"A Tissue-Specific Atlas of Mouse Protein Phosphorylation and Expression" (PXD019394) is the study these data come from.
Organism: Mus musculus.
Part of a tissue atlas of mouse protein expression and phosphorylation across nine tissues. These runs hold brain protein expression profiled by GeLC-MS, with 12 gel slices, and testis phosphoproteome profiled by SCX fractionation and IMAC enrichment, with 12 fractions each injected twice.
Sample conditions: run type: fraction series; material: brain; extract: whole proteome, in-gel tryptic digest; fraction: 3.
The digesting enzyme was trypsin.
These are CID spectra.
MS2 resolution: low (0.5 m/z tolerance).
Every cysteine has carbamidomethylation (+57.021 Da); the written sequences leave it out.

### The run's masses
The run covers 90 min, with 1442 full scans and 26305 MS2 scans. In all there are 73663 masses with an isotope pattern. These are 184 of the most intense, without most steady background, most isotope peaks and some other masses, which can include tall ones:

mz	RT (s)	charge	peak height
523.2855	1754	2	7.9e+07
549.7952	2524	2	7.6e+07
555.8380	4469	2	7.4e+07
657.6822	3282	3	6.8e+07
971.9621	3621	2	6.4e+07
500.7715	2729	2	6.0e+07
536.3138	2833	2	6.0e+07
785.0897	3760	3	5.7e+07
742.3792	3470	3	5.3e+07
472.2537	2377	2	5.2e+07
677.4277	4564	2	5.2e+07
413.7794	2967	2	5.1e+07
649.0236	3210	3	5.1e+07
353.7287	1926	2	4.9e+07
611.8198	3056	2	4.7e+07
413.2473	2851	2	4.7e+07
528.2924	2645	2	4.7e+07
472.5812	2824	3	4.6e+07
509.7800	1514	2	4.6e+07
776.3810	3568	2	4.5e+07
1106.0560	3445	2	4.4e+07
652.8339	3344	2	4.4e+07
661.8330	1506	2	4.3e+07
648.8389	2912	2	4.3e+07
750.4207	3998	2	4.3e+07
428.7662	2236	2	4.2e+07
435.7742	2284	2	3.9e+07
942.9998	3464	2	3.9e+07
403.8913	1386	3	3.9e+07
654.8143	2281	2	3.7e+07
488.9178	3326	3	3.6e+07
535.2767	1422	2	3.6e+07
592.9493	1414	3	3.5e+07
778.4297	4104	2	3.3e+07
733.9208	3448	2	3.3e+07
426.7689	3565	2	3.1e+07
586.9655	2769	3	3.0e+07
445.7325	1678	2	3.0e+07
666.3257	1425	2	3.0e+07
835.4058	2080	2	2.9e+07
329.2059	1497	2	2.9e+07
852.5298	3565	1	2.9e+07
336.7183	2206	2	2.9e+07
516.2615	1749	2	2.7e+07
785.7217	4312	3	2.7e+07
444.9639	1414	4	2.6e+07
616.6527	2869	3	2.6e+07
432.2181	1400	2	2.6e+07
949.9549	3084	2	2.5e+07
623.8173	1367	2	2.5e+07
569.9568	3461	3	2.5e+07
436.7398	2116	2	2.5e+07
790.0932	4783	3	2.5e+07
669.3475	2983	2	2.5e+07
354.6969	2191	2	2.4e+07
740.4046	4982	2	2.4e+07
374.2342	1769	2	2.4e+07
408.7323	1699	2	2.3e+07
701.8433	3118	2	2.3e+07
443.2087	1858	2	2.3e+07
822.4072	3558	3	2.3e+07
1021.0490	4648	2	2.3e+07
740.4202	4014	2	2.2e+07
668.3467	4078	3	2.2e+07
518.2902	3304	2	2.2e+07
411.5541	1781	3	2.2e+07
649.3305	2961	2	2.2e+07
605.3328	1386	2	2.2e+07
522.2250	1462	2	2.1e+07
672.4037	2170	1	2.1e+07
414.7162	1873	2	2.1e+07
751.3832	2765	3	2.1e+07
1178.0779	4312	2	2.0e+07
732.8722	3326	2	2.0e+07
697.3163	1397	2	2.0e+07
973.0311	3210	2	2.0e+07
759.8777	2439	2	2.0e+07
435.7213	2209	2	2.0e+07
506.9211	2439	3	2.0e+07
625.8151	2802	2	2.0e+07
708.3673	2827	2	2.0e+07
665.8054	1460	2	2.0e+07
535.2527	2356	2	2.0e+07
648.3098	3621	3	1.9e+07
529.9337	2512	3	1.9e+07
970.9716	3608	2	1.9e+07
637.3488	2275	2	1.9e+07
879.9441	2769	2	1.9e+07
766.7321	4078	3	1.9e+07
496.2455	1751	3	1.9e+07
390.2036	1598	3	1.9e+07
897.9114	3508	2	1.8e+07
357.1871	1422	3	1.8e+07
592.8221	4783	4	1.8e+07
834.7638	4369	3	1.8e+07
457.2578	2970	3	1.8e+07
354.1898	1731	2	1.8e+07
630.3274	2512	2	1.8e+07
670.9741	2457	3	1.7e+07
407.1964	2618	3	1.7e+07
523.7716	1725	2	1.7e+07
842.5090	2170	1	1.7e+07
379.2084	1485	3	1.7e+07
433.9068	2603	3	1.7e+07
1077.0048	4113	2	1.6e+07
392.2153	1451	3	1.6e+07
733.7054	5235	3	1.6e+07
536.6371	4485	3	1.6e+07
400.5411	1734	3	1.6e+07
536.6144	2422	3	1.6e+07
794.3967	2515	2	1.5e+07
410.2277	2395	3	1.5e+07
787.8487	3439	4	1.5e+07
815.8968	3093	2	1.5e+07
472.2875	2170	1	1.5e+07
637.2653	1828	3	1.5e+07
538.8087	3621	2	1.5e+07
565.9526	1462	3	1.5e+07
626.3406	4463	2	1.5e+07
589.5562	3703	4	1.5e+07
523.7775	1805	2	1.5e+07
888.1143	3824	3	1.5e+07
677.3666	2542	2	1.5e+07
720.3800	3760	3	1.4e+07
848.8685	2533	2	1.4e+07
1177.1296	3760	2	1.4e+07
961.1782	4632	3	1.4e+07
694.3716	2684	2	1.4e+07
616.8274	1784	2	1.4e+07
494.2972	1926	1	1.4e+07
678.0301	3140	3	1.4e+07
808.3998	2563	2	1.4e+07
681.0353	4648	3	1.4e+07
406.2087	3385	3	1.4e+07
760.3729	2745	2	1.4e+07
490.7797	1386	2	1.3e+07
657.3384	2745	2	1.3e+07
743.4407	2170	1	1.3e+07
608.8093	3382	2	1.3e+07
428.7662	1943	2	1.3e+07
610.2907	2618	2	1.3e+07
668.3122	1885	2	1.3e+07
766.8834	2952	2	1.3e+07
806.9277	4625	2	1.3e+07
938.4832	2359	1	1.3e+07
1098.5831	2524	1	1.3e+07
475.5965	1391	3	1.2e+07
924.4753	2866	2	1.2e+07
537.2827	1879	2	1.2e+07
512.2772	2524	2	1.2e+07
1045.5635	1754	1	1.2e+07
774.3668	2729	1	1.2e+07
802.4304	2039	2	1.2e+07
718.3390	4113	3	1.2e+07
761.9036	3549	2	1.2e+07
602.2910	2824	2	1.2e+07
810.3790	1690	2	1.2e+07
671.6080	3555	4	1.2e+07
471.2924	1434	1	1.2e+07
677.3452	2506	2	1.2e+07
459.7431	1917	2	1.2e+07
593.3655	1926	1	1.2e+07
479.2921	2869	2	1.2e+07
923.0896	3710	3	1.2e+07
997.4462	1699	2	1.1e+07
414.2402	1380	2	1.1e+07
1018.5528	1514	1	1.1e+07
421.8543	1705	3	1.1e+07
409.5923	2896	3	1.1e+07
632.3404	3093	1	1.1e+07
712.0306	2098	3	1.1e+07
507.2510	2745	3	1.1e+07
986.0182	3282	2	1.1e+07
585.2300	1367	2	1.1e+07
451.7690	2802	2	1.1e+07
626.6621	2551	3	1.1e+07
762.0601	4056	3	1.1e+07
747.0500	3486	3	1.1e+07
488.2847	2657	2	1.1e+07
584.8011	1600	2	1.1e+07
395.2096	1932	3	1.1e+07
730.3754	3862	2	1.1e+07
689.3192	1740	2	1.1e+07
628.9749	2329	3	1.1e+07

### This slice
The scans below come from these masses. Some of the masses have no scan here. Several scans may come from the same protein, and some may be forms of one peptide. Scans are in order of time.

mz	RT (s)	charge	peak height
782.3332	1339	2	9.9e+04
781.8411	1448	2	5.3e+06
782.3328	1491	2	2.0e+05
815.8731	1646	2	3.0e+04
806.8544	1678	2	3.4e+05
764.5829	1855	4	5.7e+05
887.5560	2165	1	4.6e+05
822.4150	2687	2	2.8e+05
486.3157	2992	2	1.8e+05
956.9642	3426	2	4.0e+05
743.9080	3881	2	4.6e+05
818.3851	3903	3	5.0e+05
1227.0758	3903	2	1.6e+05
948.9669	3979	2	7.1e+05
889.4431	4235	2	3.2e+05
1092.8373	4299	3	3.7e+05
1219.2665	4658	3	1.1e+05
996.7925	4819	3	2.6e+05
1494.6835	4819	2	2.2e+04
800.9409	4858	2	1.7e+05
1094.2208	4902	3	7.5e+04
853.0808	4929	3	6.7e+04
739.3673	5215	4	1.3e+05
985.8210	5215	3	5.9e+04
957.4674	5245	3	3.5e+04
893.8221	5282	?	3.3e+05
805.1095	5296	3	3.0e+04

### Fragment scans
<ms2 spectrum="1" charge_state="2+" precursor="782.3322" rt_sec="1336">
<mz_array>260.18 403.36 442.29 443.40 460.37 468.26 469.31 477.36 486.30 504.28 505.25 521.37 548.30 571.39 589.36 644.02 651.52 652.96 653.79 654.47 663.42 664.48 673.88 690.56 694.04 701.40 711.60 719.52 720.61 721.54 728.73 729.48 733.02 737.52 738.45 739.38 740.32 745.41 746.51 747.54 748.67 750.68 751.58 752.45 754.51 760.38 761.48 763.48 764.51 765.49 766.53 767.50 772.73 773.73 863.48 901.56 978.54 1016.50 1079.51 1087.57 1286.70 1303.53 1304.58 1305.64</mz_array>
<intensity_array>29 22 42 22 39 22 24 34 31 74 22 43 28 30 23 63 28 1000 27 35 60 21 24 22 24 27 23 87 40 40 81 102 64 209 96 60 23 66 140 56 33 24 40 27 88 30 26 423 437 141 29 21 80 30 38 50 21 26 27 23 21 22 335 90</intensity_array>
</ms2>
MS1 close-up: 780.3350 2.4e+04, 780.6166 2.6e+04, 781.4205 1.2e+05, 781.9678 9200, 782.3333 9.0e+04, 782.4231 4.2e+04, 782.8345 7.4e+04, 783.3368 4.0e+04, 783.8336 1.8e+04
Fragment annotation: 477.36 -> y4, 548.30 -> y5, 663.42 -> y6, 863.48 -> y8, 978.54 -> y9, 1079.51 -> y10, 1304.58 -> y12, 652.96 -> y12^2, 733.02 -> y13^2, 260.18 -> b2, 701.40 -> b6, 901.56 -> b8, 1016.50 -> b9, 1087.57 -> b10, 1303.53 -> b12, 460.37 -> y4-NH3, 468.26 -> b4-NH3, 754.51 -> b7-H2O, 664.48 -> y6 M+1, 1305.64 -> y12 M+1
Leading candidate: VCPQTDAEN(deam)ATDNK
Confidence: 99%

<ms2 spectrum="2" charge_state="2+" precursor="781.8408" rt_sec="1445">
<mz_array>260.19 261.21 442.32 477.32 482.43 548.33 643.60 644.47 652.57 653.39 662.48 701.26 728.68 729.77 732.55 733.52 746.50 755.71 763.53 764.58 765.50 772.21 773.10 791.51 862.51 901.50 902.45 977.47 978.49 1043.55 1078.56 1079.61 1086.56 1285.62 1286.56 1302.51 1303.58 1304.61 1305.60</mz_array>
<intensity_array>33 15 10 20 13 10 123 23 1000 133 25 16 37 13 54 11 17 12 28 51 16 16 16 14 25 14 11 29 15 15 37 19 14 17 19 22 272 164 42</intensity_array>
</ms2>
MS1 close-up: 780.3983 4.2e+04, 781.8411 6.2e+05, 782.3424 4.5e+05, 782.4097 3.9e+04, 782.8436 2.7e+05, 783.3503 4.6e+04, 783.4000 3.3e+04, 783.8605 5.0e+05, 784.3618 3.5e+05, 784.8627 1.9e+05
Compared with scan 1, the neutral mass is about 0.98 Da lighter. Shared peaks include scan 1's b2, y4, y5, y12^2 and y13^2.
Fragment annotation: 477.32 -> y4, 548.33 -> y5, 662.48 -> y6, 862.51 -> y8, 977.47 -> y9, 1078.56 -> y10, 1303.58 -> y12, 652.57 -> y12^2, 732.55 -> y13^2, 260.19 -> b2, 1086.56 -> b10, 1302.51 -> b12, 643.60 -> y12-H2O^2, 978.49 -> y9 M+1, 1079.61 -> y10 M+1, 1304.61 -> y12 M+1
Leading candidate: VCPQTDAENATDNK
Confidence: 99%

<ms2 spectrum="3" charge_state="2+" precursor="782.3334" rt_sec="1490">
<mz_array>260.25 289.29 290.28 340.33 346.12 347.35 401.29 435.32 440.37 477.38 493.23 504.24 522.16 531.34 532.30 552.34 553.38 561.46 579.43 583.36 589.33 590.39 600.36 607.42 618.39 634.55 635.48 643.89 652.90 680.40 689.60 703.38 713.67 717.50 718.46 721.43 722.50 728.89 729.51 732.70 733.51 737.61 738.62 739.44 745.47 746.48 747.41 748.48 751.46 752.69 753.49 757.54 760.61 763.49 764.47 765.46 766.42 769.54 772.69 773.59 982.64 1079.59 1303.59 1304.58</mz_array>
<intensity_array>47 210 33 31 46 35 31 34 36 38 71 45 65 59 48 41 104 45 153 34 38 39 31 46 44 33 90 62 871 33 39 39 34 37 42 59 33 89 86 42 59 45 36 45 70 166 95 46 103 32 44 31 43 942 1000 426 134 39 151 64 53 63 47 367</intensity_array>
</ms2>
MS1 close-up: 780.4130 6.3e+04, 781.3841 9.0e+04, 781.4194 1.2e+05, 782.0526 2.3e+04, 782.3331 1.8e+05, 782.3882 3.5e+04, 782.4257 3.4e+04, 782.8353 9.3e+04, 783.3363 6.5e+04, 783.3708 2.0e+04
Fragment annotation: 477.38 -> y4, 1079.59 -> y10, 1304.58 -> y12, 652.90 -> y12^2, 260.25 -> b2, 1303.59 -> b12
Leading candidate: VCPQTDAEN(deam)ATDNK
Confidence: 25%

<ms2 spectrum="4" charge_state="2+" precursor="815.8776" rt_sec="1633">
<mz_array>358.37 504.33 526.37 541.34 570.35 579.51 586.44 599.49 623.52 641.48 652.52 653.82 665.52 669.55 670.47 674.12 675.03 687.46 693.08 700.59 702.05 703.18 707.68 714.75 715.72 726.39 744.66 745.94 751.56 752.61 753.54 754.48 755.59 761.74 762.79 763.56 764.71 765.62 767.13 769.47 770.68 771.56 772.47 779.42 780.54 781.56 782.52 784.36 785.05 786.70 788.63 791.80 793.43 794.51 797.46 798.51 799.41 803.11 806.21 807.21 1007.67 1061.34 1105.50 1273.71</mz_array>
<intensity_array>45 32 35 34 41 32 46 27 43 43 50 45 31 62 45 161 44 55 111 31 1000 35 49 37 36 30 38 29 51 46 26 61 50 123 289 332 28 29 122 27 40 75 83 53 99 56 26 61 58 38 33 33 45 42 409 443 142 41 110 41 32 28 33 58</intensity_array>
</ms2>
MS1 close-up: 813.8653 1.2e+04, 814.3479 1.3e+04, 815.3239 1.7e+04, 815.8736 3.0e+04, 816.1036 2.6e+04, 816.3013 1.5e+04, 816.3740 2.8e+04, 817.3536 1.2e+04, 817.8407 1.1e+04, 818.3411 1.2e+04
Fragment annotation: none made
Leading candidate: unknown

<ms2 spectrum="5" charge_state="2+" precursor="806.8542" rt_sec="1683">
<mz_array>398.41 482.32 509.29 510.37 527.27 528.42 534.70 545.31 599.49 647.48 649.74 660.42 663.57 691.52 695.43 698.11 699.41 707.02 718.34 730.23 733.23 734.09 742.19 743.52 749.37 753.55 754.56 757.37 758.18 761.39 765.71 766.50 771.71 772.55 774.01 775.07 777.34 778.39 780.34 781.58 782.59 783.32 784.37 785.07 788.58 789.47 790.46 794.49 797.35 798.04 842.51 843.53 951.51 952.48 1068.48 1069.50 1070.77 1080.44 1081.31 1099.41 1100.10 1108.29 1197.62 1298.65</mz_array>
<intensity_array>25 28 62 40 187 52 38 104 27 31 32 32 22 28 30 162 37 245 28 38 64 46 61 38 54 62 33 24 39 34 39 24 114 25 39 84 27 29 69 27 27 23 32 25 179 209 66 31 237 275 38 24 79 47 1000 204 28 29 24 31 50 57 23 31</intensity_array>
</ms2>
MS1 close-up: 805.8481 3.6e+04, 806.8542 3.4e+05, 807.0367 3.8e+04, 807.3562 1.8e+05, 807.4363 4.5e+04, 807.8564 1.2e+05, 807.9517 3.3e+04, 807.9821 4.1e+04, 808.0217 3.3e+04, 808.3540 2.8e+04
Fragment annotation: 695.43 -> y5, 842.51 -> y6, 1068.48 -> y8, 1197.62 -> y9, 1298.65 -> y10, 707.02 -> y11^2, 545.31 -> b5, 698.11 -> y11-H2O^2, 527.27 -> b5-H2O, 798.04 -> precursor-H2O^2, 843.53 -> y6 M+1, 1069.50 -> y8 M+1
Leading candidate: TVNTEPEM(ox)M(ox)QCLK
Confidence: 99%

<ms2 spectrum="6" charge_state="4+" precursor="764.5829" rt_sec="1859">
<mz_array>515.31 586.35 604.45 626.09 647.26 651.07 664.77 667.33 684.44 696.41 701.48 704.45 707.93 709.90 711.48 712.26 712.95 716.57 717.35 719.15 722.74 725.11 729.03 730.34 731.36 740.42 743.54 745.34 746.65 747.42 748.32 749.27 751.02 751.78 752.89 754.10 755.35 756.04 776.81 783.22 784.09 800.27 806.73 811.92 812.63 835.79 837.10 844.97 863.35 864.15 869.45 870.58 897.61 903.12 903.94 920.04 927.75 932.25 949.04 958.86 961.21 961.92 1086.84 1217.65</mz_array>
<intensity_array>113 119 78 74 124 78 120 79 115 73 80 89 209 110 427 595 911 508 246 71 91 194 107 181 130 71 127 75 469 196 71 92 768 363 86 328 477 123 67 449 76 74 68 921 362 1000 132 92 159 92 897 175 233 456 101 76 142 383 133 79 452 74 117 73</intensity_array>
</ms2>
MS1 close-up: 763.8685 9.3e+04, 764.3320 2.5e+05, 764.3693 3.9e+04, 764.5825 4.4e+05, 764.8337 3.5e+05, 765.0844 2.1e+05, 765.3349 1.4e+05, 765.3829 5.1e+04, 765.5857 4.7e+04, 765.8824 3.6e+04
Fragment annotation: none made
Leading candidate: no confident match

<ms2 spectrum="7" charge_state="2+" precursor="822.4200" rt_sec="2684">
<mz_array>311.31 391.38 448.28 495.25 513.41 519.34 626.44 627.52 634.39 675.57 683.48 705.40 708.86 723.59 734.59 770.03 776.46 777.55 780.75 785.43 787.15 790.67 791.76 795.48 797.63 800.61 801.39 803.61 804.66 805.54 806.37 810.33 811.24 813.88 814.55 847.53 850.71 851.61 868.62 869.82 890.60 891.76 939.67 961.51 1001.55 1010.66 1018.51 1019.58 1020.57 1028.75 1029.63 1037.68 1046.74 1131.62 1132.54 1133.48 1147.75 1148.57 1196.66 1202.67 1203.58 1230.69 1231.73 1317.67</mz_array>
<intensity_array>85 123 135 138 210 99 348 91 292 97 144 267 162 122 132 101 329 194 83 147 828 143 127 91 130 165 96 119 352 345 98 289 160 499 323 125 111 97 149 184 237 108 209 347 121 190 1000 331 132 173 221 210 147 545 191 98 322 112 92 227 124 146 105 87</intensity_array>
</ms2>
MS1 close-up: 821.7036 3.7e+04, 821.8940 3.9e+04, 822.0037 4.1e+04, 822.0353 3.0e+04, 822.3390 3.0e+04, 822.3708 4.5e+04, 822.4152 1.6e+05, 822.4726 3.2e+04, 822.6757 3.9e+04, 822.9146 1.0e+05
Fragment annotation: 448.28 -> y4, 519.34 -> y5, 634.39 -> y6, 705.40 -> y7, 776.46 -> y8, 847.53 -> y9, 961.51 -> y10, 1018.51 -> y11, 1131.62 -> y12, 1202.67 -> y13, 513.41 -> b5, 626.44 -> b6, 683.48 -> b7, 797.63 -> b8, 868.62 -> b9, 939.67 -> b10, 1010.66 -> b11, 1196.66 -> b13, 1001.55 -> y11-NH3, 311.31 -> b3-H2O, 495.25 -> b5-H2O, 813.88 -> precursor-H2O^2, 627.52 -> b6 M+1, 777.55 -> y8 M+1, 1019.58 -> y11 M+1, 1132.54 -> y12 M+1, 1203.58 -> y13 M+1
Leading candidate: EAQLALGNAAADATEAK
Confidence: 90%

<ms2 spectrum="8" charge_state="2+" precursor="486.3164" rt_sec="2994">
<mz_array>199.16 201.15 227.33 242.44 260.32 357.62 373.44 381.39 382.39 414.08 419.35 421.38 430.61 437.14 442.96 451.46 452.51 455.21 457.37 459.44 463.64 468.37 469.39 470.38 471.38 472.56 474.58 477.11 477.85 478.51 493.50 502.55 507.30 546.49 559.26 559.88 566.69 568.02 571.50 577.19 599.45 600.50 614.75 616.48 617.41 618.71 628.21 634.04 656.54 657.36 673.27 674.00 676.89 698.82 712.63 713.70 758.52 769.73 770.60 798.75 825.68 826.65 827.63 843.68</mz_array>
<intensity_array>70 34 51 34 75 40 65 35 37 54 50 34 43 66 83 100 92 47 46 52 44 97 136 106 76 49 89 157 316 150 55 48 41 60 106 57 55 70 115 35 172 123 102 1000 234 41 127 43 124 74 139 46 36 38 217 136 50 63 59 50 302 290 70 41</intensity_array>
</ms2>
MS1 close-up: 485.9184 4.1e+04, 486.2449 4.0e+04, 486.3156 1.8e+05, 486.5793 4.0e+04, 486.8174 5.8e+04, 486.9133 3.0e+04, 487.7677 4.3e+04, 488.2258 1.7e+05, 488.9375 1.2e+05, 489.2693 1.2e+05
Fragment annotation: 260.32 -> y2, 373.44 -> y3, 502.55 -> y4, 599.45 -> b5, 712.63 -> b6, 825.68 -> b7, 571.50 -> a5
Leading candidate: RLSLELLK
Confidence: 95%

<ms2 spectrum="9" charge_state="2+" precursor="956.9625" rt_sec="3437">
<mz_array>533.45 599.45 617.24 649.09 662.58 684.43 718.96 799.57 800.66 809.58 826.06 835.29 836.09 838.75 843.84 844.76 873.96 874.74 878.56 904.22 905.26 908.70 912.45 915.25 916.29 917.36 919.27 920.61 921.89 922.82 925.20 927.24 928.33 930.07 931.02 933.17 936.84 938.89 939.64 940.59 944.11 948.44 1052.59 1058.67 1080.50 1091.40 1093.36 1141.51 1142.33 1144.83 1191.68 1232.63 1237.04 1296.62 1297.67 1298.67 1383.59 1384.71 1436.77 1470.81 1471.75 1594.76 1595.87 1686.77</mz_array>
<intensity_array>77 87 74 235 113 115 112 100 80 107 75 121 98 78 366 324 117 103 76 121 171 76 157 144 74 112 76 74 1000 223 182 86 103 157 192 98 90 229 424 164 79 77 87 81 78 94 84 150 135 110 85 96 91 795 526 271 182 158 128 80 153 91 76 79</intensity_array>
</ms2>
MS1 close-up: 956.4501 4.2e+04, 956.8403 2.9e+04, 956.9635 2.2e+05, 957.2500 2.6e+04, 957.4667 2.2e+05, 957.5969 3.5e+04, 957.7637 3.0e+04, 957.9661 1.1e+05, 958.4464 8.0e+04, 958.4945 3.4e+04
Fragment annotation: 533.45 -> y5, 662.58 -> y6, 809.58 -> y7, 1052.59 -> y9, 1296.62 -> y11, 649.09 -> y11^2, 1383.59 -> y12, 1470.81 -> y13, 1686.77 -> y15, 843.84 -> y15^2, 617.24 -> b6, 1594.76 -> b14, 920.61 -> y8-H2O, 599.45 -> b6-H2O, 1297.67 -> y11 M+1, 1384.71 -> y12 M+1, 1595.87 -> b14 M+1
Leading candidate: LISESSPM(ox)NEFETLTAK
Confidence: 99%

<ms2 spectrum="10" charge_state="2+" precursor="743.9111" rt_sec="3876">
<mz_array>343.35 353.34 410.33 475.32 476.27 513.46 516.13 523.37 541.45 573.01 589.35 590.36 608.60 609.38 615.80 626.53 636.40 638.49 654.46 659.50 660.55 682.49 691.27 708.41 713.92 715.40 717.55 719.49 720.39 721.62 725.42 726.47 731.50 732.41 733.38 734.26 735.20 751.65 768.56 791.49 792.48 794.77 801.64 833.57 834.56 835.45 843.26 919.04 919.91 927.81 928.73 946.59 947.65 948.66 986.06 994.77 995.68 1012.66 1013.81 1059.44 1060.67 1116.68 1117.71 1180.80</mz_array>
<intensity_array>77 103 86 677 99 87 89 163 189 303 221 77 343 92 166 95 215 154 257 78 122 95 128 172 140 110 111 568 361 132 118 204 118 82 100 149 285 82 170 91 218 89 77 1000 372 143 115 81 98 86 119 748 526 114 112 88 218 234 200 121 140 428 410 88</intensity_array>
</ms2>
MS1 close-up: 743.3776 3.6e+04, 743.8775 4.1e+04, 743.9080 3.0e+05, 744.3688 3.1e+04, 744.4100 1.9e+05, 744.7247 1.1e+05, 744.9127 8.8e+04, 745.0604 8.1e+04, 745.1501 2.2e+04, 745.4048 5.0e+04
Fragment annotation: 475.32 -> y4, 719.49 -> y6, 833.57 -> y7, 946.59 -> y8, 1116.68 -> y10, 541.45 -> b6, 654.46 -> b7, 768.56 -> b8, 1012.66 -> b10, 1180.80 -> b12, 353.34 -> b4-H2O, 410.33 -> b5-H2O, 523.37 -> b6-H2O, 636.40 -> b7-H2O, 995.68 -> b10-NH3, 343.35 -> a4, 513.46 -> a6, 626.53 -> a7, 735.20 -> precursor-H2O^2, 476.27 -> y4 M+1, 834.56 -> y7 M+1, 947.65 -> y8 M+1
Leading candidate: IGSIGIINPFPACK
Confidence: 99%

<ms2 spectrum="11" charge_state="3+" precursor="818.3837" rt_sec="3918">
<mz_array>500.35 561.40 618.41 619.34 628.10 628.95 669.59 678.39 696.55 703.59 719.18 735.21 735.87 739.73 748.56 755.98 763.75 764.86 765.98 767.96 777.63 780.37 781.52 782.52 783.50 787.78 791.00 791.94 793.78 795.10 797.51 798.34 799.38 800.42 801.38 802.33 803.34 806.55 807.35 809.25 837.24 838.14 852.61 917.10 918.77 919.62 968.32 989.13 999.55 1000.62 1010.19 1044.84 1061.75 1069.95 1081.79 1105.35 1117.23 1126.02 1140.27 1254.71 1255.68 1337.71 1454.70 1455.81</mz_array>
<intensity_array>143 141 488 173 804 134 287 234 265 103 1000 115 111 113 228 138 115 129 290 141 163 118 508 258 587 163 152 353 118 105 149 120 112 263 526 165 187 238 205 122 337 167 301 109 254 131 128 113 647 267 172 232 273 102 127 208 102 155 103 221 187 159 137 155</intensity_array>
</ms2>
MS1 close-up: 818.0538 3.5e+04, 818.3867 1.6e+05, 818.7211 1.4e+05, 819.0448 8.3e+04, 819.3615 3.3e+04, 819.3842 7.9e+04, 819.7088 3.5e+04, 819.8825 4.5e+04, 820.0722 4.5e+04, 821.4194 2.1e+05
Fragment annotation: 561.40 -> y6, 618.41 -> y7, 781.52 -> y8, 852.61 -> y9, 999.55 -> y10, 500.35 -> y10^2, 803.34 -> y16^2, 1254.71 -> b11, 628.10 -> b11^2, 678.39 -> b12^2, 1454.70 -> b13, 801.38 -> b14^2, 837.24 -> b15^2, 918.77 -> b16^2, 1061.75 -> b19^2, 1337.71 -> b12-H2O, 669.59 -> b12-H2O^2, 719.18 -> b13-H2O^2, 619.34 -> y7 M+1, 782.52 -> y8 M+1, 1000.62 -> y10 M+1, 1255.68 -> b11 M+1, 1455.81 -> b13 M+1
Leading candidate: LIEGCFEGYNATVFAYGQTGAGK
Confidence: 90%

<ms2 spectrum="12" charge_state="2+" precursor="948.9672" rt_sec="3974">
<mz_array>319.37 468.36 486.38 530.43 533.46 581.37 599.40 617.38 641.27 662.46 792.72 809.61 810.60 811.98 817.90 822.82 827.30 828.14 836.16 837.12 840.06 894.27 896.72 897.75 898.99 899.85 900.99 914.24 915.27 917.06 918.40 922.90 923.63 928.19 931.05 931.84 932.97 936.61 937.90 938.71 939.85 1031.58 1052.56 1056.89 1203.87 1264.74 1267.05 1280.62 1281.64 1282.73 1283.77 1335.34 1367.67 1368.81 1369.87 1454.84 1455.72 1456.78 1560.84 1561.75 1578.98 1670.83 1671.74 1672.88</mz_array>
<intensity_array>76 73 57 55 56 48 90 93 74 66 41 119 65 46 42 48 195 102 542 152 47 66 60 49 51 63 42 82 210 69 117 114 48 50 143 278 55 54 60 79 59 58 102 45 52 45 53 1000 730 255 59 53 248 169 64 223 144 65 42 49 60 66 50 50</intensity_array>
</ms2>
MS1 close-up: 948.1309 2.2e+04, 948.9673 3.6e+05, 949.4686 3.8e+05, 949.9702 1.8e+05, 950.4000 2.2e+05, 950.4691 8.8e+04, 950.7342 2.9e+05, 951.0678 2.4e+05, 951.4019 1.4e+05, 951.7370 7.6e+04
Compared with scan 9, the neutral mass is about 15.99 Da lighter. The peaks in common include that scan's b6, y5, y6, y7 and y9. Shifted by that mass: scan 9's b14 to 1578.98, y11 to 1280.62, y12 to 1367.67, y13 to 1454.84, y15 to 1670.83.
Fragment annotation: 319.37 -> y3, 533.46 -> y5, 662.46 -> y6, 809.61 -> y7, 938.71 -> y8, 1052.56 -> y9, 1280.62 -> y11, 1367.67 -> y12, 1454.84 -> y13, 1670.83 -> y15, 836.16 -> y15^2, 530.43 -> b5, 617.38 -> b6, 1578.98 -> b14, 599.40 -> b6-H2O, 1560.84 -> b14-H2O, 1561.75 -> b14-NH3, 827.30 -> b8-H2O or y15-H2O^2, 810.60 -> y7 M+1, 939.85 -> y8 M+1, 1281.64 -> y11 M+1, 1368.81 -> y12 M+1, 1455.72 -> y13 M+1, 1671.74 -> y15 M+1
Leading candidate: LISESSPMNEFETLTAK
Confidence: 99%

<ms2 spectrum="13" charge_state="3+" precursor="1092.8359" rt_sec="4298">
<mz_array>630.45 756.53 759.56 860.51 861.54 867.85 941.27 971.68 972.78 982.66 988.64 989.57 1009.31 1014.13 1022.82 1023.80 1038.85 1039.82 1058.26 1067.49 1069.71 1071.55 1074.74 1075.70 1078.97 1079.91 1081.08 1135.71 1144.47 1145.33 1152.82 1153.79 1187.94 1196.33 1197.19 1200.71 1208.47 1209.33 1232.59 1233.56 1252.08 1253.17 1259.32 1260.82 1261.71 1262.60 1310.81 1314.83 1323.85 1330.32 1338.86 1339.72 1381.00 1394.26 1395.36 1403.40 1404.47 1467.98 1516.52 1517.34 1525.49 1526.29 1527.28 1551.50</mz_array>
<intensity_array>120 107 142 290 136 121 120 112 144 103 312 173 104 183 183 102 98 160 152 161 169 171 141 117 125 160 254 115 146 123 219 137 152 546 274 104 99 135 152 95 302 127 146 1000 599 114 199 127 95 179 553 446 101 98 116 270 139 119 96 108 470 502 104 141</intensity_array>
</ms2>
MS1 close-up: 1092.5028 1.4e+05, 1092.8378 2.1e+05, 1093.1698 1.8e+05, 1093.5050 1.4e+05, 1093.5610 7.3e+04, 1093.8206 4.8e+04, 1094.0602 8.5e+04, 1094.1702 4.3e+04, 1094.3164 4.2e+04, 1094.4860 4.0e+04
Fragment annotation: 630.45 -> y5, 759.56 -> y6, 860.51 -> y7, 988.64 -> y8, 1232.59 -> y10, 1038.85 -> y17^2, 1196.33 -> y20^2, 1260.82 -> y21^2, 1310.81 -> y22^2, 1338.86 -> y23^2, 1525.49 -> y26^2, 756.53 -> b7, 1022.82 -> b18^2, 1209.33 -> b21^2, 1381.00 -> b24^2, 1252.08 -> y21-H2O^2, 1067.49 -> b10-H2O, 1014.13 -> b18-H2O^2, 861.54 -> y7 M+1, 989.57 -> y8 M+1, 1233.56 -> y10 M+1
Leading candidate: IIDEEGVESIN(deam)DMFHENAMLQTENNNLR
Confidence: 55%
Also possible: IIDEEGVESINDMFHENAMLQTENNNLR isolated at M+1, probability 15%; IIDEEGVESINDMFHEN(deam)AMLQTENNNLR, probability 15%; IIDEEGVESINDMFHENAMLQ(deam)TENNNLR, probability 5%

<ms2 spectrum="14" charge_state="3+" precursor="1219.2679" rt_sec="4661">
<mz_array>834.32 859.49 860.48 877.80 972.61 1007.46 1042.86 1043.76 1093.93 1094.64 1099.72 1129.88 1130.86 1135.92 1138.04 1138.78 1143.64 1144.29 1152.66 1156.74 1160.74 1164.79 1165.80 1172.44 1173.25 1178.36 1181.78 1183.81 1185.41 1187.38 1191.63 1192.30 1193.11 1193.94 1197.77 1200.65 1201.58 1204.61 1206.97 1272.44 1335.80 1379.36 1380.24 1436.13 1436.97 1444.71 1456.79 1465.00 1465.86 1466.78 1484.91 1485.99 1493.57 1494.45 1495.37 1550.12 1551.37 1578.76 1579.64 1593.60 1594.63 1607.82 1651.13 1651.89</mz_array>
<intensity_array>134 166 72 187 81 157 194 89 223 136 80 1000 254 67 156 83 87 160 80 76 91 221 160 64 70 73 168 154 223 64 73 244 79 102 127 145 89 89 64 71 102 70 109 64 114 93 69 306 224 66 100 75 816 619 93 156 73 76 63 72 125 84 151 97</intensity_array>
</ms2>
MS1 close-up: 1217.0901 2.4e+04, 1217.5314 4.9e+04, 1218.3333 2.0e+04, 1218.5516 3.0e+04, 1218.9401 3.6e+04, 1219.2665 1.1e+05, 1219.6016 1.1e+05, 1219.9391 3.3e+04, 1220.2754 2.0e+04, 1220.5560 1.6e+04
Fragment annotation: 1007.46 -> y17^2, 1042.86 -> y18^2, 1099.72 -> y19^2, 1272.44 -> y22^2, 1436.97 -> y25^2, 1465.00 -> y26^2, 1493.57 -> y27^2, 1550.12 -> y28^2, 1651.13 -> y30^2, 1181.78 -> y32^3
Leading candidate: LLQDSLGGNSQTIMIACVSPSDRDFMETLN(deam)TLK
Confidence: 35%

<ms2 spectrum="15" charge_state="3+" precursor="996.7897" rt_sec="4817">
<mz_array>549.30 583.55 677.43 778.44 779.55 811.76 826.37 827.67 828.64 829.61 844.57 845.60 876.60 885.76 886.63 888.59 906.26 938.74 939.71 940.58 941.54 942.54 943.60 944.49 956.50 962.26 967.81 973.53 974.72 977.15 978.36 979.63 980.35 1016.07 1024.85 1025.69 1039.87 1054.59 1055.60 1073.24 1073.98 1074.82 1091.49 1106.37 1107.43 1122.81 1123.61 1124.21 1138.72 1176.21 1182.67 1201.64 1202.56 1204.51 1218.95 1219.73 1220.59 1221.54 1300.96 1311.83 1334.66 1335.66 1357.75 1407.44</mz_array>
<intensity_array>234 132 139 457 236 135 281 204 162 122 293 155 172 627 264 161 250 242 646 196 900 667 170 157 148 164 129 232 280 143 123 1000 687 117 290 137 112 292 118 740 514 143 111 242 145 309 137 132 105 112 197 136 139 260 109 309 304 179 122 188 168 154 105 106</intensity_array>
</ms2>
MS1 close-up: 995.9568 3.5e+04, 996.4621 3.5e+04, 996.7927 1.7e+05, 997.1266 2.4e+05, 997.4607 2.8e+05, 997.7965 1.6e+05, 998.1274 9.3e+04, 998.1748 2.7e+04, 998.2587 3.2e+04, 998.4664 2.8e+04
Fragment annotation: 549.30 -> y4, 677.43 -> y5, 778.44 -> y6, 941.54 -> y7, 1054.59 -> y8, 1182.67 -> y9, 1311.83 -> y10, 885.76 -> y14^2, 1073.24 -> y17^2, 1122.81 -> y18^2, 844.57 -> b7, 1219.73 -> b10, 1334.66 -> b11, 973.53 -> b8-H2O, 1201.64 -> b10-H2O, 779.55 -> y6 M+1, 845.60 -> b7 M+1, 942.54 -> y7 M+1, 1055.60 -> y8 M+1, 1335.66 -> b11 M+1
Leading candidate: AFTFDYVFDIDSQQEQIYTQCIEK
Confidence: 99%

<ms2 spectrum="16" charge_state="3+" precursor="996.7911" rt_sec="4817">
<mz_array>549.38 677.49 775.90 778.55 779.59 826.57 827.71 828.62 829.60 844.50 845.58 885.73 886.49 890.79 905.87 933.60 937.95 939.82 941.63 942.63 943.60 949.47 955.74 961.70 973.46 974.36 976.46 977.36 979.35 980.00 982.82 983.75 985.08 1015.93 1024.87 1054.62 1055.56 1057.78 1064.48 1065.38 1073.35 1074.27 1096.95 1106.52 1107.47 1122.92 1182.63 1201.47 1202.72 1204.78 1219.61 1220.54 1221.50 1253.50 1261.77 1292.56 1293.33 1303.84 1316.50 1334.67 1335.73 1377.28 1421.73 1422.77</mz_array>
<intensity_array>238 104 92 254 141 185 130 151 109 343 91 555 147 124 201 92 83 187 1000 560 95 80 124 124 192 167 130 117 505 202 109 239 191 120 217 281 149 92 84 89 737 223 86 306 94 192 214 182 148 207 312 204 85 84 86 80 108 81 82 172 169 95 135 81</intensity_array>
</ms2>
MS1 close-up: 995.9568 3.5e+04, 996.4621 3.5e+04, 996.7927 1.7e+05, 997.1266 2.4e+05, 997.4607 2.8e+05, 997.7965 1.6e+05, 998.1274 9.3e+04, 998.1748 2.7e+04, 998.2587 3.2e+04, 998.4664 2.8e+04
Same precursor as scan 15 and at about the same time. Shared peaks include scan 15's y5, y6, y7, y8, y9, y14^2, y17^2 and y18^2.
Fragment annotation: 549.38 -> y4, 677.49 -> y5, 778.55 -> y6, 941.63 -> y7, 1054.62 -> y8, 1182.63 -> y9, 885.73 -> y14^2, 1073.35 -> y17^2, 1122.92 -> y18^2, 1261.77 -> y20^2, 844.50 -> b7, 1106.52 -> b9, 1219.61 -> b10, 1334.67 -> b11, 1421.73 -> b12 or b23^2, 779.59 -> y6 M+1, 845.58 -> b7 M+1, 942.63 -> y7 M+1, 1055.56 -> y8 M+1, 1107.47 -> b9 M+1, 1220.54 -> b10 M+1, 1335.73 -> b11 M+1
Leading candidate: AFTFDYVFDIDSQQEQIYTQCIEK
Confidence: 99%

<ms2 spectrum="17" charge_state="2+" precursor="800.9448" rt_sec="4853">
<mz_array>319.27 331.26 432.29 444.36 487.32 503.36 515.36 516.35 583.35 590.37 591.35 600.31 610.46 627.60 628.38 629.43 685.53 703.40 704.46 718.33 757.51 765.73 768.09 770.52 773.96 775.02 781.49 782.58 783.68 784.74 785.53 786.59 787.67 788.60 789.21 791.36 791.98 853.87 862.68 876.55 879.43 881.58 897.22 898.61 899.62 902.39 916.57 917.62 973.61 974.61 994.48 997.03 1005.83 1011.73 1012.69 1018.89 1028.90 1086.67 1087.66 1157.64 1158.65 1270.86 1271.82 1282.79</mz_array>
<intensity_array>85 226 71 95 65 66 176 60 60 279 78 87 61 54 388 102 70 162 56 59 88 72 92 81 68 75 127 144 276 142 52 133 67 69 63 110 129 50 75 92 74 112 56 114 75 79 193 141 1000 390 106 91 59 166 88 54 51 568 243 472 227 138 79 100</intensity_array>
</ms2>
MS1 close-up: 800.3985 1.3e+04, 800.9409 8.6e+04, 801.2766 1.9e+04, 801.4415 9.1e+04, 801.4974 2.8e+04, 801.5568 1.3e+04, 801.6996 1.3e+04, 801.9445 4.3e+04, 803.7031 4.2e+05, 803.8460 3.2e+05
Fragment annotation: 319.27 -> y3, 432.29 -> y4, 503.36 -> y5, 590.37 -> y6, 703.40 -> y7, 916.57 -> y9, 973.61 -> y10, 1086.67 -> y11, 1157.64 -> y12, 1270.86 -> y13, 331.26 -> b3, 444.36 -> b4, 515.36 -> b5, 628.38 -> b6, 1011.73 -> b10, 1282.79 -> b13, 610.46 -> b6-H2O, 781.49 -> b8-H2O, 881.58 -> b9-NH3, 898.61 -> b9 or y9-H2O, 791.98 -> precursor-H2O^2, 516.35 -> b5 M+1, 591.35 -> y6 M+1, 629.43 -> b6 M+1, 704.46 -> y7 M+1, 917.62 -> y9 M+1, 974.61 -> y10 M+1, 1012.69 -> b10 M+1, 1087.66 -> y11 M+1, 1158.65 -> y12 M+1, 1271.82 -> y13 M+1
Leading candidate: CGLLALGNVISALGDK
Confidence: 99%

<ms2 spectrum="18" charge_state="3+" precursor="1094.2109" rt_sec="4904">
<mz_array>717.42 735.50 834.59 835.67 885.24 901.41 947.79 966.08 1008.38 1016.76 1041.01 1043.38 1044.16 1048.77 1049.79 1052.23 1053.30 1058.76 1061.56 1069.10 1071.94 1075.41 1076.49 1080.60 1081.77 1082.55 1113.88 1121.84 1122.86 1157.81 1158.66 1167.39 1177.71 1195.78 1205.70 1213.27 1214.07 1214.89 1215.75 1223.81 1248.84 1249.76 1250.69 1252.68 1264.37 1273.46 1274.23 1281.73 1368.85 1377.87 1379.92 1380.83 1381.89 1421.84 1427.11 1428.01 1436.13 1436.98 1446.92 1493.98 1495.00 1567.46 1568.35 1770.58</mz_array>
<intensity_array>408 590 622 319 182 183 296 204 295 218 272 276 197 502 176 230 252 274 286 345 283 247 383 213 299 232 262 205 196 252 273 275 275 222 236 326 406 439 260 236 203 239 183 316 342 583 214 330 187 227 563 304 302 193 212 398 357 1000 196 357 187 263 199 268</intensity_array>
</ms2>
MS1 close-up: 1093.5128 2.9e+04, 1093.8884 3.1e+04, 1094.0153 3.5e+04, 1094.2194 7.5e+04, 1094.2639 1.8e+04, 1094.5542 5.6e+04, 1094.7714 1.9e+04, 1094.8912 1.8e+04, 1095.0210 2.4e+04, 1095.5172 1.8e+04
Fragment annotation: 735.50 -> y6, 834.59 -> y7, 947.79 -> y8, 1048.77 -> y9, 1177.71 -> y10, 1248.84 -> y11, 1377.87 -> y12, 1121.84 -> b10, 1421.84 -> b13, 901.41 -> b16^2, 1016.76 -> b18^2, 1052.23 -> b19^2, 1167.39 -> b21^2, 1223.81 -> b22^2, 1273.46 -> b23^2, 1379.92 -> b25^2, 1436.13 -> b26^2, 1493.98 -> b27^2, 1567.46 -> b28^2, 1205.70 -> b11-NH3, 1214.89 -> b22-H2O^2, 1264.37 -> b23-H2O^2, 835.67 -> y7 M+1, 1049.79 -> y9 M+1
Leading candidate: IALLTHCQALTQACGYTEAETIVNVLDFK isolated at M+1
Confidence: 25%
Also possible: IALLTHCQALTQ(deam)ACGYTEAETIVNVLDFK, probability 20%

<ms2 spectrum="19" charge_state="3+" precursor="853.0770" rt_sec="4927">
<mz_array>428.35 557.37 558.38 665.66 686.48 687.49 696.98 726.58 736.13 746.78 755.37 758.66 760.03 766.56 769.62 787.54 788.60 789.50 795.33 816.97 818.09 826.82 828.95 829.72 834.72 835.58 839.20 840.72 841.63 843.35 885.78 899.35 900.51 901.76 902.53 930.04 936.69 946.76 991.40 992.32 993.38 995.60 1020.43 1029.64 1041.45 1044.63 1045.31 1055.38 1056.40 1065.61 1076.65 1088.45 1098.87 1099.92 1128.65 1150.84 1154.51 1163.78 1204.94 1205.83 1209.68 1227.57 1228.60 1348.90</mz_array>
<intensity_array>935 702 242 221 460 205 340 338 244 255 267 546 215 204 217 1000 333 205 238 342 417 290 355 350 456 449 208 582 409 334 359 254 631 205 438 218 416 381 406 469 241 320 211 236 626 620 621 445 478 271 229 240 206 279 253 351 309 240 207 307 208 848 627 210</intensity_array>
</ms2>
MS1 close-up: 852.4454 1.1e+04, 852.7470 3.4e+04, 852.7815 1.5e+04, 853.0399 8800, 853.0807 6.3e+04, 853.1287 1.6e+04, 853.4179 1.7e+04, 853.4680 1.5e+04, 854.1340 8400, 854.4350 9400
Fragment annotation: 428.35 -> y4, 557.37 -> y5, 686.48 -> y6, 787.54 -> y7, 900.51 -> y8, 1029.64 -> y9, 665.66 -> y12^2, 758.66 -> y14^2, 1041.45 -> b9, 1128.65 -> b10, 1227.57 -> b11, 828.95 -> b15^2, 885.78 -> b16^2, 795.33 -> b7-H2O, 1209.68 -> b11-H2O, 755.37 -> b14-H2O^2, 558.38 -> y5 M+1, 687.49 -> y6 M+1, 788.60 -> y7 M+1, 1228.60 -> b11 M+1
Leading candidate: ELPDPFNDLSVGGWEITEEPVGR isolated at M+1
Confidence: 20%
Also possible: ELPDPFN(deam)DLSVGGWEITEEPVGR, probability 5%
The extra dalton could be deamidation or an isotope peak.

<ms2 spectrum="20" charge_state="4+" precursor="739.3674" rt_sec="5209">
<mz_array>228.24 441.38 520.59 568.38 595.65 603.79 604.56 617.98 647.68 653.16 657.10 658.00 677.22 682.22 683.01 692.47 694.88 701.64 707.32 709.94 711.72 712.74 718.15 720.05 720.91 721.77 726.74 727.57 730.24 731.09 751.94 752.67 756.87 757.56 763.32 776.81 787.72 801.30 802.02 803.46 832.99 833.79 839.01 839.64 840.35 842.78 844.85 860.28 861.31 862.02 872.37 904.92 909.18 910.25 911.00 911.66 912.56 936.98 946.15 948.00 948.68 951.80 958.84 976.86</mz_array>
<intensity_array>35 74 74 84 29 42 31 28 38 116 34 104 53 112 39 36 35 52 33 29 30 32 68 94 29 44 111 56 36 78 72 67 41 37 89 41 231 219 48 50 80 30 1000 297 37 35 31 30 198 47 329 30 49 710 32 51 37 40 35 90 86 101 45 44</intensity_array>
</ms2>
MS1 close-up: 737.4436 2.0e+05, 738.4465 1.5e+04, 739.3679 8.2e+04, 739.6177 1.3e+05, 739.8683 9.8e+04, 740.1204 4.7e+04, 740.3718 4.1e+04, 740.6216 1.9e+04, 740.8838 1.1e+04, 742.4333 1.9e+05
Fragment annotation: 658.00 -> y10^2, 751.94 -> y12^2, 787.72 -> y13^2, 861.31 -> y14^2, 653.16 -> y16^3, 720.05 -> y18^3, 801.30 -> y20^3, 839.01 -> y21^3, 948.00 -> y24^3, 228.24 -> b2, 441.38 -> b4, 726.74 -> b13^2, 568.38 -> b10^2 or y14-H2O^3, 682.22 -> y17^3 or b12-H2O^2, 910.25 -> y15^2 or y23^3
Leading candidate: LNNVLDELSHVFATSFQPHIEECVR
Confidence: 99%

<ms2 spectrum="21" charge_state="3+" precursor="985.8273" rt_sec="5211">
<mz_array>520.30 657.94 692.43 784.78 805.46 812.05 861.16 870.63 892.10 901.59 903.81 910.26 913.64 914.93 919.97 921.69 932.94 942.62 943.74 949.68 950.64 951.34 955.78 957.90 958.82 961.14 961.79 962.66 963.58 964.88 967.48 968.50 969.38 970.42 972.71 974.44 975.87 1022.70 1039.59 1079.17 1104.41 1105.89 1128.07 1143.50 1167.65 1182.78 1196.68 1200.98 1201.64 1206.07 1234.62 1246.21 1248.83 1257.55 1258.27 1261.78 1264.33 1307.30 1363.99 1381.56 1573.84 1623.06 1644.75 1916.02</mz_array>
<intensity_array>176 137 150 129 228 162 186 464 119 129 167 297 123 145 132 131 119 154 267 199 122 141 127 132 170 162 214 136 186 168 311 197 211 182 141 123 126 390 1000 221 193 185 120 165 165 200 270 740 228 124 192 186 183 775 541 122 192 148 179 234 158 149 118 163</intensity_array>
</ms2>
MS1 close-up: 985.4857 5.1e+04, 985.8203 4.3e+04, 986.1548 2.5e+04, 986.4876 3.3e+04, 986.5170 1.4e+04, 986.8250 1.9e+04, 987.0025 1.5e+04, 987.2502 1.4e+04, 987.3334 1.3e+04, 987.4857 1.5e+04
Fragment annotation: 692.43 -> y5, 805.46 -> y6, 942.62 -> y7, 1039.59 -> y8, 520.30 -> y8^2, 1167.65 -> y9, 657.94 -> y10^2, 1573.84 -> y13, 861.16 -> y14^2, 1022.70 -> y17^2, 1079.17 -> y18^2, 1143.50 -> y19^2, 1200.98 -> y20^2, 1257.55 -> y21^2, 1307.30 -> y22^2, 1234.62 -> b11, 1916.02 -> b17, 958.82 -> b17^2, 1196.68 -> b21^2, 901.59 -> y15-H2O^2, 1248.83 -> y21-H2O^2, 812.05 -> b15-H2O^2, 949.68 -> b17-H2O^2, 1381.56 -> b12 or b24-H2O^2
Leading candidate: LNNVLDELSHVFATSFQPHIEECVR isolated at M+1
Confidence: 98%

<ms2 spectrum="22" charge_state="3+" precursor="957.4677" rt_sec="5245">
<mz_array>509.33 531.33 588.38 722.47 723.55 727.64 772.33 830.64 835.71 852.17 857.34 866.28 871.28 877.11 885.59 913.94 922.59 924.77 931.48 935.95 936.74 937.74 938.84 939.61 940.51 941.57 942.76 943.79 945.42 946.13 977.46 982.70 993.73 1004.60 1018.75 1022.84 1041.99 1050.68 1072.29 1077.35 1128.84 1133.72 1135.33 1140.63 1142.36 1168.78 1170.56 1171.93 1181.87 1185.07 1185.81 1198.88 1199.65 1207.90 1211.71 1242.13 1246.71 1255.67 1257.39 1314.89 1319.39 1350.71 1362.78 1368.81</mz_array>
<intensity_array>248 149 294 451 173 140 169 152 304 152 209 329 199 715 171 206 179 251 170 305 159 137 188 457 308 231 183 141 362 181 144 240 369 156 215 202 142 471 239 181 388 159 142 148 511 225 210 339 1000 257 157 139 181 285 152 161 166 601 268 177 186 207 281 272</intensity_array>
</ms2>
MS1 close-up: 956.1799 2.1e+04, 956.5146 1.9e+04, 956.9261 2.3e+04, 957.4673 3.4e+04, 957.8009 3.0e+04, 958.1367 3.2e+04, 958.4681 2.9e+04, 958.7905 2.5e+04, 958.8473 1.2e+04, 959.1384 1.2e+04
Fragment annotation: 509.33 -> y4, 722.47 -> y6, 835.71 -> y7, 1168.78 -> y10, 993.73 -> y17^2, 1050.68 -> y18^2, 1171.93 -> y21^2, 1207.90 -> y22^2, 1257.39 -> y23^2, 885.59 -> b9, 1255.67 -> b12, 1368.81 -> b13, 772.33 -> b15^2, 1018.75 -> b19^2, 1181.87 -> b22^2, 1319.39 -> b24^2, 1362.78 -> b25^2, 852.17 -> y15^2 or b16^2, 935.95 -> b18-H2O^2 or y16-H2O^2, 945.42 -> y16^2 or b18^2, 982.70 -> y8 or b10, 723.55 -> y6 M+1
Leading candidate: MLIVADGANPWSISSCDAFLNVFQSK
Confidence: 90%

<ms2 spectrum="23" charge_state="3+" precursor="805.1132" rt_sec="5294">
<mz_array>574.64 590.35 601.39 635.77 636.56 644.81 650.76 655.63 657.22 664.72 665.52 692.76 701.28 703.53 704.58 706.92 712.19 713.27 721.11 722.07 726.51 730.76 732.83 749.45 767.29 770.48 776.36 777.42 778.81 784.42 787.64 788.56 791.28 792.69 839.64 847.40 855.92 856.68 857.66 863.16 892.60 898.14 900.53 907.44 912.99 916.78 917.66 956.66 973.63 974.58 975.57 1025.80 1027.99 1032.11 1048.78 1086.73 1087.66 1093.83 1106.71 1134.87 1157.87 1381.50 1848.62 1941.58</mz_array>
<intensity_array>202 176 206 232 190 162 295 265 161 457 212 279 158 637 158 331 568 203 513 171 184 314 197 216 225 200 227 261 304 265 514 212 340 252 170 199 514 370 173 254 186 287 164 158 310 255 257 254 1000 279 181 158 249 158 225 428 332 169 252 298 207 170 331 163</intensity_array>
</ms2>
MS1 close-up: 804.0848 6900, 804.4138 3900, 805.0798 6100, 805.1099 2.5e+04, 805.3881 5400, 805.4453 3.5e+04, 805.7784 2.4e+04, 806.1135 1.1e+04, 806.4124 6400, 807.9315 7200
Relative to scan 17, the neutral mass is about 812.44 Da heavier. Recurring here: scan 17's y6, y7, y9, y10, y11 and y12.
Fragment annotation: 590.35 -> y6, 703.53 -> y7, 916.78 -> y9, 973.63 -> y10, 1086.73 -> y11, 1157.87 -> y12, 635.77 -> y13^2, 692.76 -> y14^2, 664.72 -> b13^2, 749.45 -> b15^2, 855.92 -> b17^2, 912.99 -> b18^2, 655.63 -> b13-H2O^2, 712.19 -> b14-H2O^2 or y15-H2O^2, 721.11 -> y15^2 or b14^2, 704.58 -> y7 M+1, 974.58 -> y10 M+1, 1087.66 -> y11 M+1
Leading candidate: AKEGISINCGLLALGNVISALGDK
Confidence: 90%

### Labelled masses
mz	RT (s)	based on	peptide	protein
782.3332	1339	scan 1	VCPQTDAEN(deam)ATDNK	Kif21a
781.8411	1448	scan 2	VCPQTDAENATDNK	Kif21a
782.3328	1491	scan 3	VCPQTDAEN(deam)ATDNK (only a guess)	Kif21a, if the peptide is right
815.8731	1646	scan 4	unassigned	-
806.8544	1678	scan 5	TVNTEPEM(ox)M(ox)QCLK	Kif21a
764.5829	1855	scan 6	unassigned	-
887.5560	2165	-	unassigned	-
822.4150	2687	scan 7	EAQLALGNAAADATEAK	Lamc1
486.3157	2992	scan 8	RLSLELLK	Mtor
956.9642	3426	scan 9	LISESSPM(ox)NEFETLTAK	Kif21a
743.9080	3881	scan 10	IGSIGIINPFPACK	a variant or close relative of Kif21a
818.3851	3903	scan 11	LIEGCFEGYNATVFAYGQTGAGK	Kif21a
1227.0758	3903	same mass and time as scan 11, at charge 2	LIEGCFEGYNATVFAYGQTGAGK	Kif21a
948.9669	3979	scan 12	LISESSPMNEFETLTAK	Kif21a
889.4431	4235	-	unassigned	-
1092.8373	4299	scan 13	IIDEEGVESIN(deam)DMFHENAMLQTENNNLR (modification uncertain)	Kif21a
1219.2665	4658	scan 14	LLQDSLGGNSQTIMIACVSPSDRDFMETLN(deam)TLK (only a guess)	Kif21a (or a close relative), if the peptide is right
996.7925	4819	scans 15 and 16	AFTFDYVFDIDSQQEQIYTQCIEK	Kif21a
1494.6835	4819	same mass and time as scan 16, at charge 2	AFTFDYVFDIDSQQEQIYTQCIEK	Kif21a
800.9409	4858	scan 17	CGLLALGNVISALGDK	Kif21a
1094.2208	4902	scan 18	IALLTHCQALTQACGYTEAETIVNVLDFK isolated at M+1 (only a guess)	Dip2c, if the peptide is right
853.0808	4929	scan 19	ELPDPFNDLSVGGWEITEEPVGR isolated at M+1 (only a guess)	Tecpr1, if the peptide is right
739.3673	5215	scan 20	LNNVLDELSHVFATSFQPHIEECVR	Unc13a
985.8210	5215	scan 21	LNNVLDELSHVFATSFQPHIEECVR isolated at M+1	Unc13a
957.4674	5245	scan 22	MLIVADGANPWSISSCDAFLNVFQSK	Dip2c
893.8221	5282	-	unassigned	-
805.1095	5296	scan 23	AKEGISINCGLLALGNVISALGDK	Kif21a

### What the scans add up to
- Scans 1, 2, 5, 9, 10, 11, 12, 13, 15, 16, 17 and 23: 9 peptides of Kinesin-like protein KIF21A (Kif21a, Q9QXL2) or of its close relatives. Scans 3 and 14 may belong here too.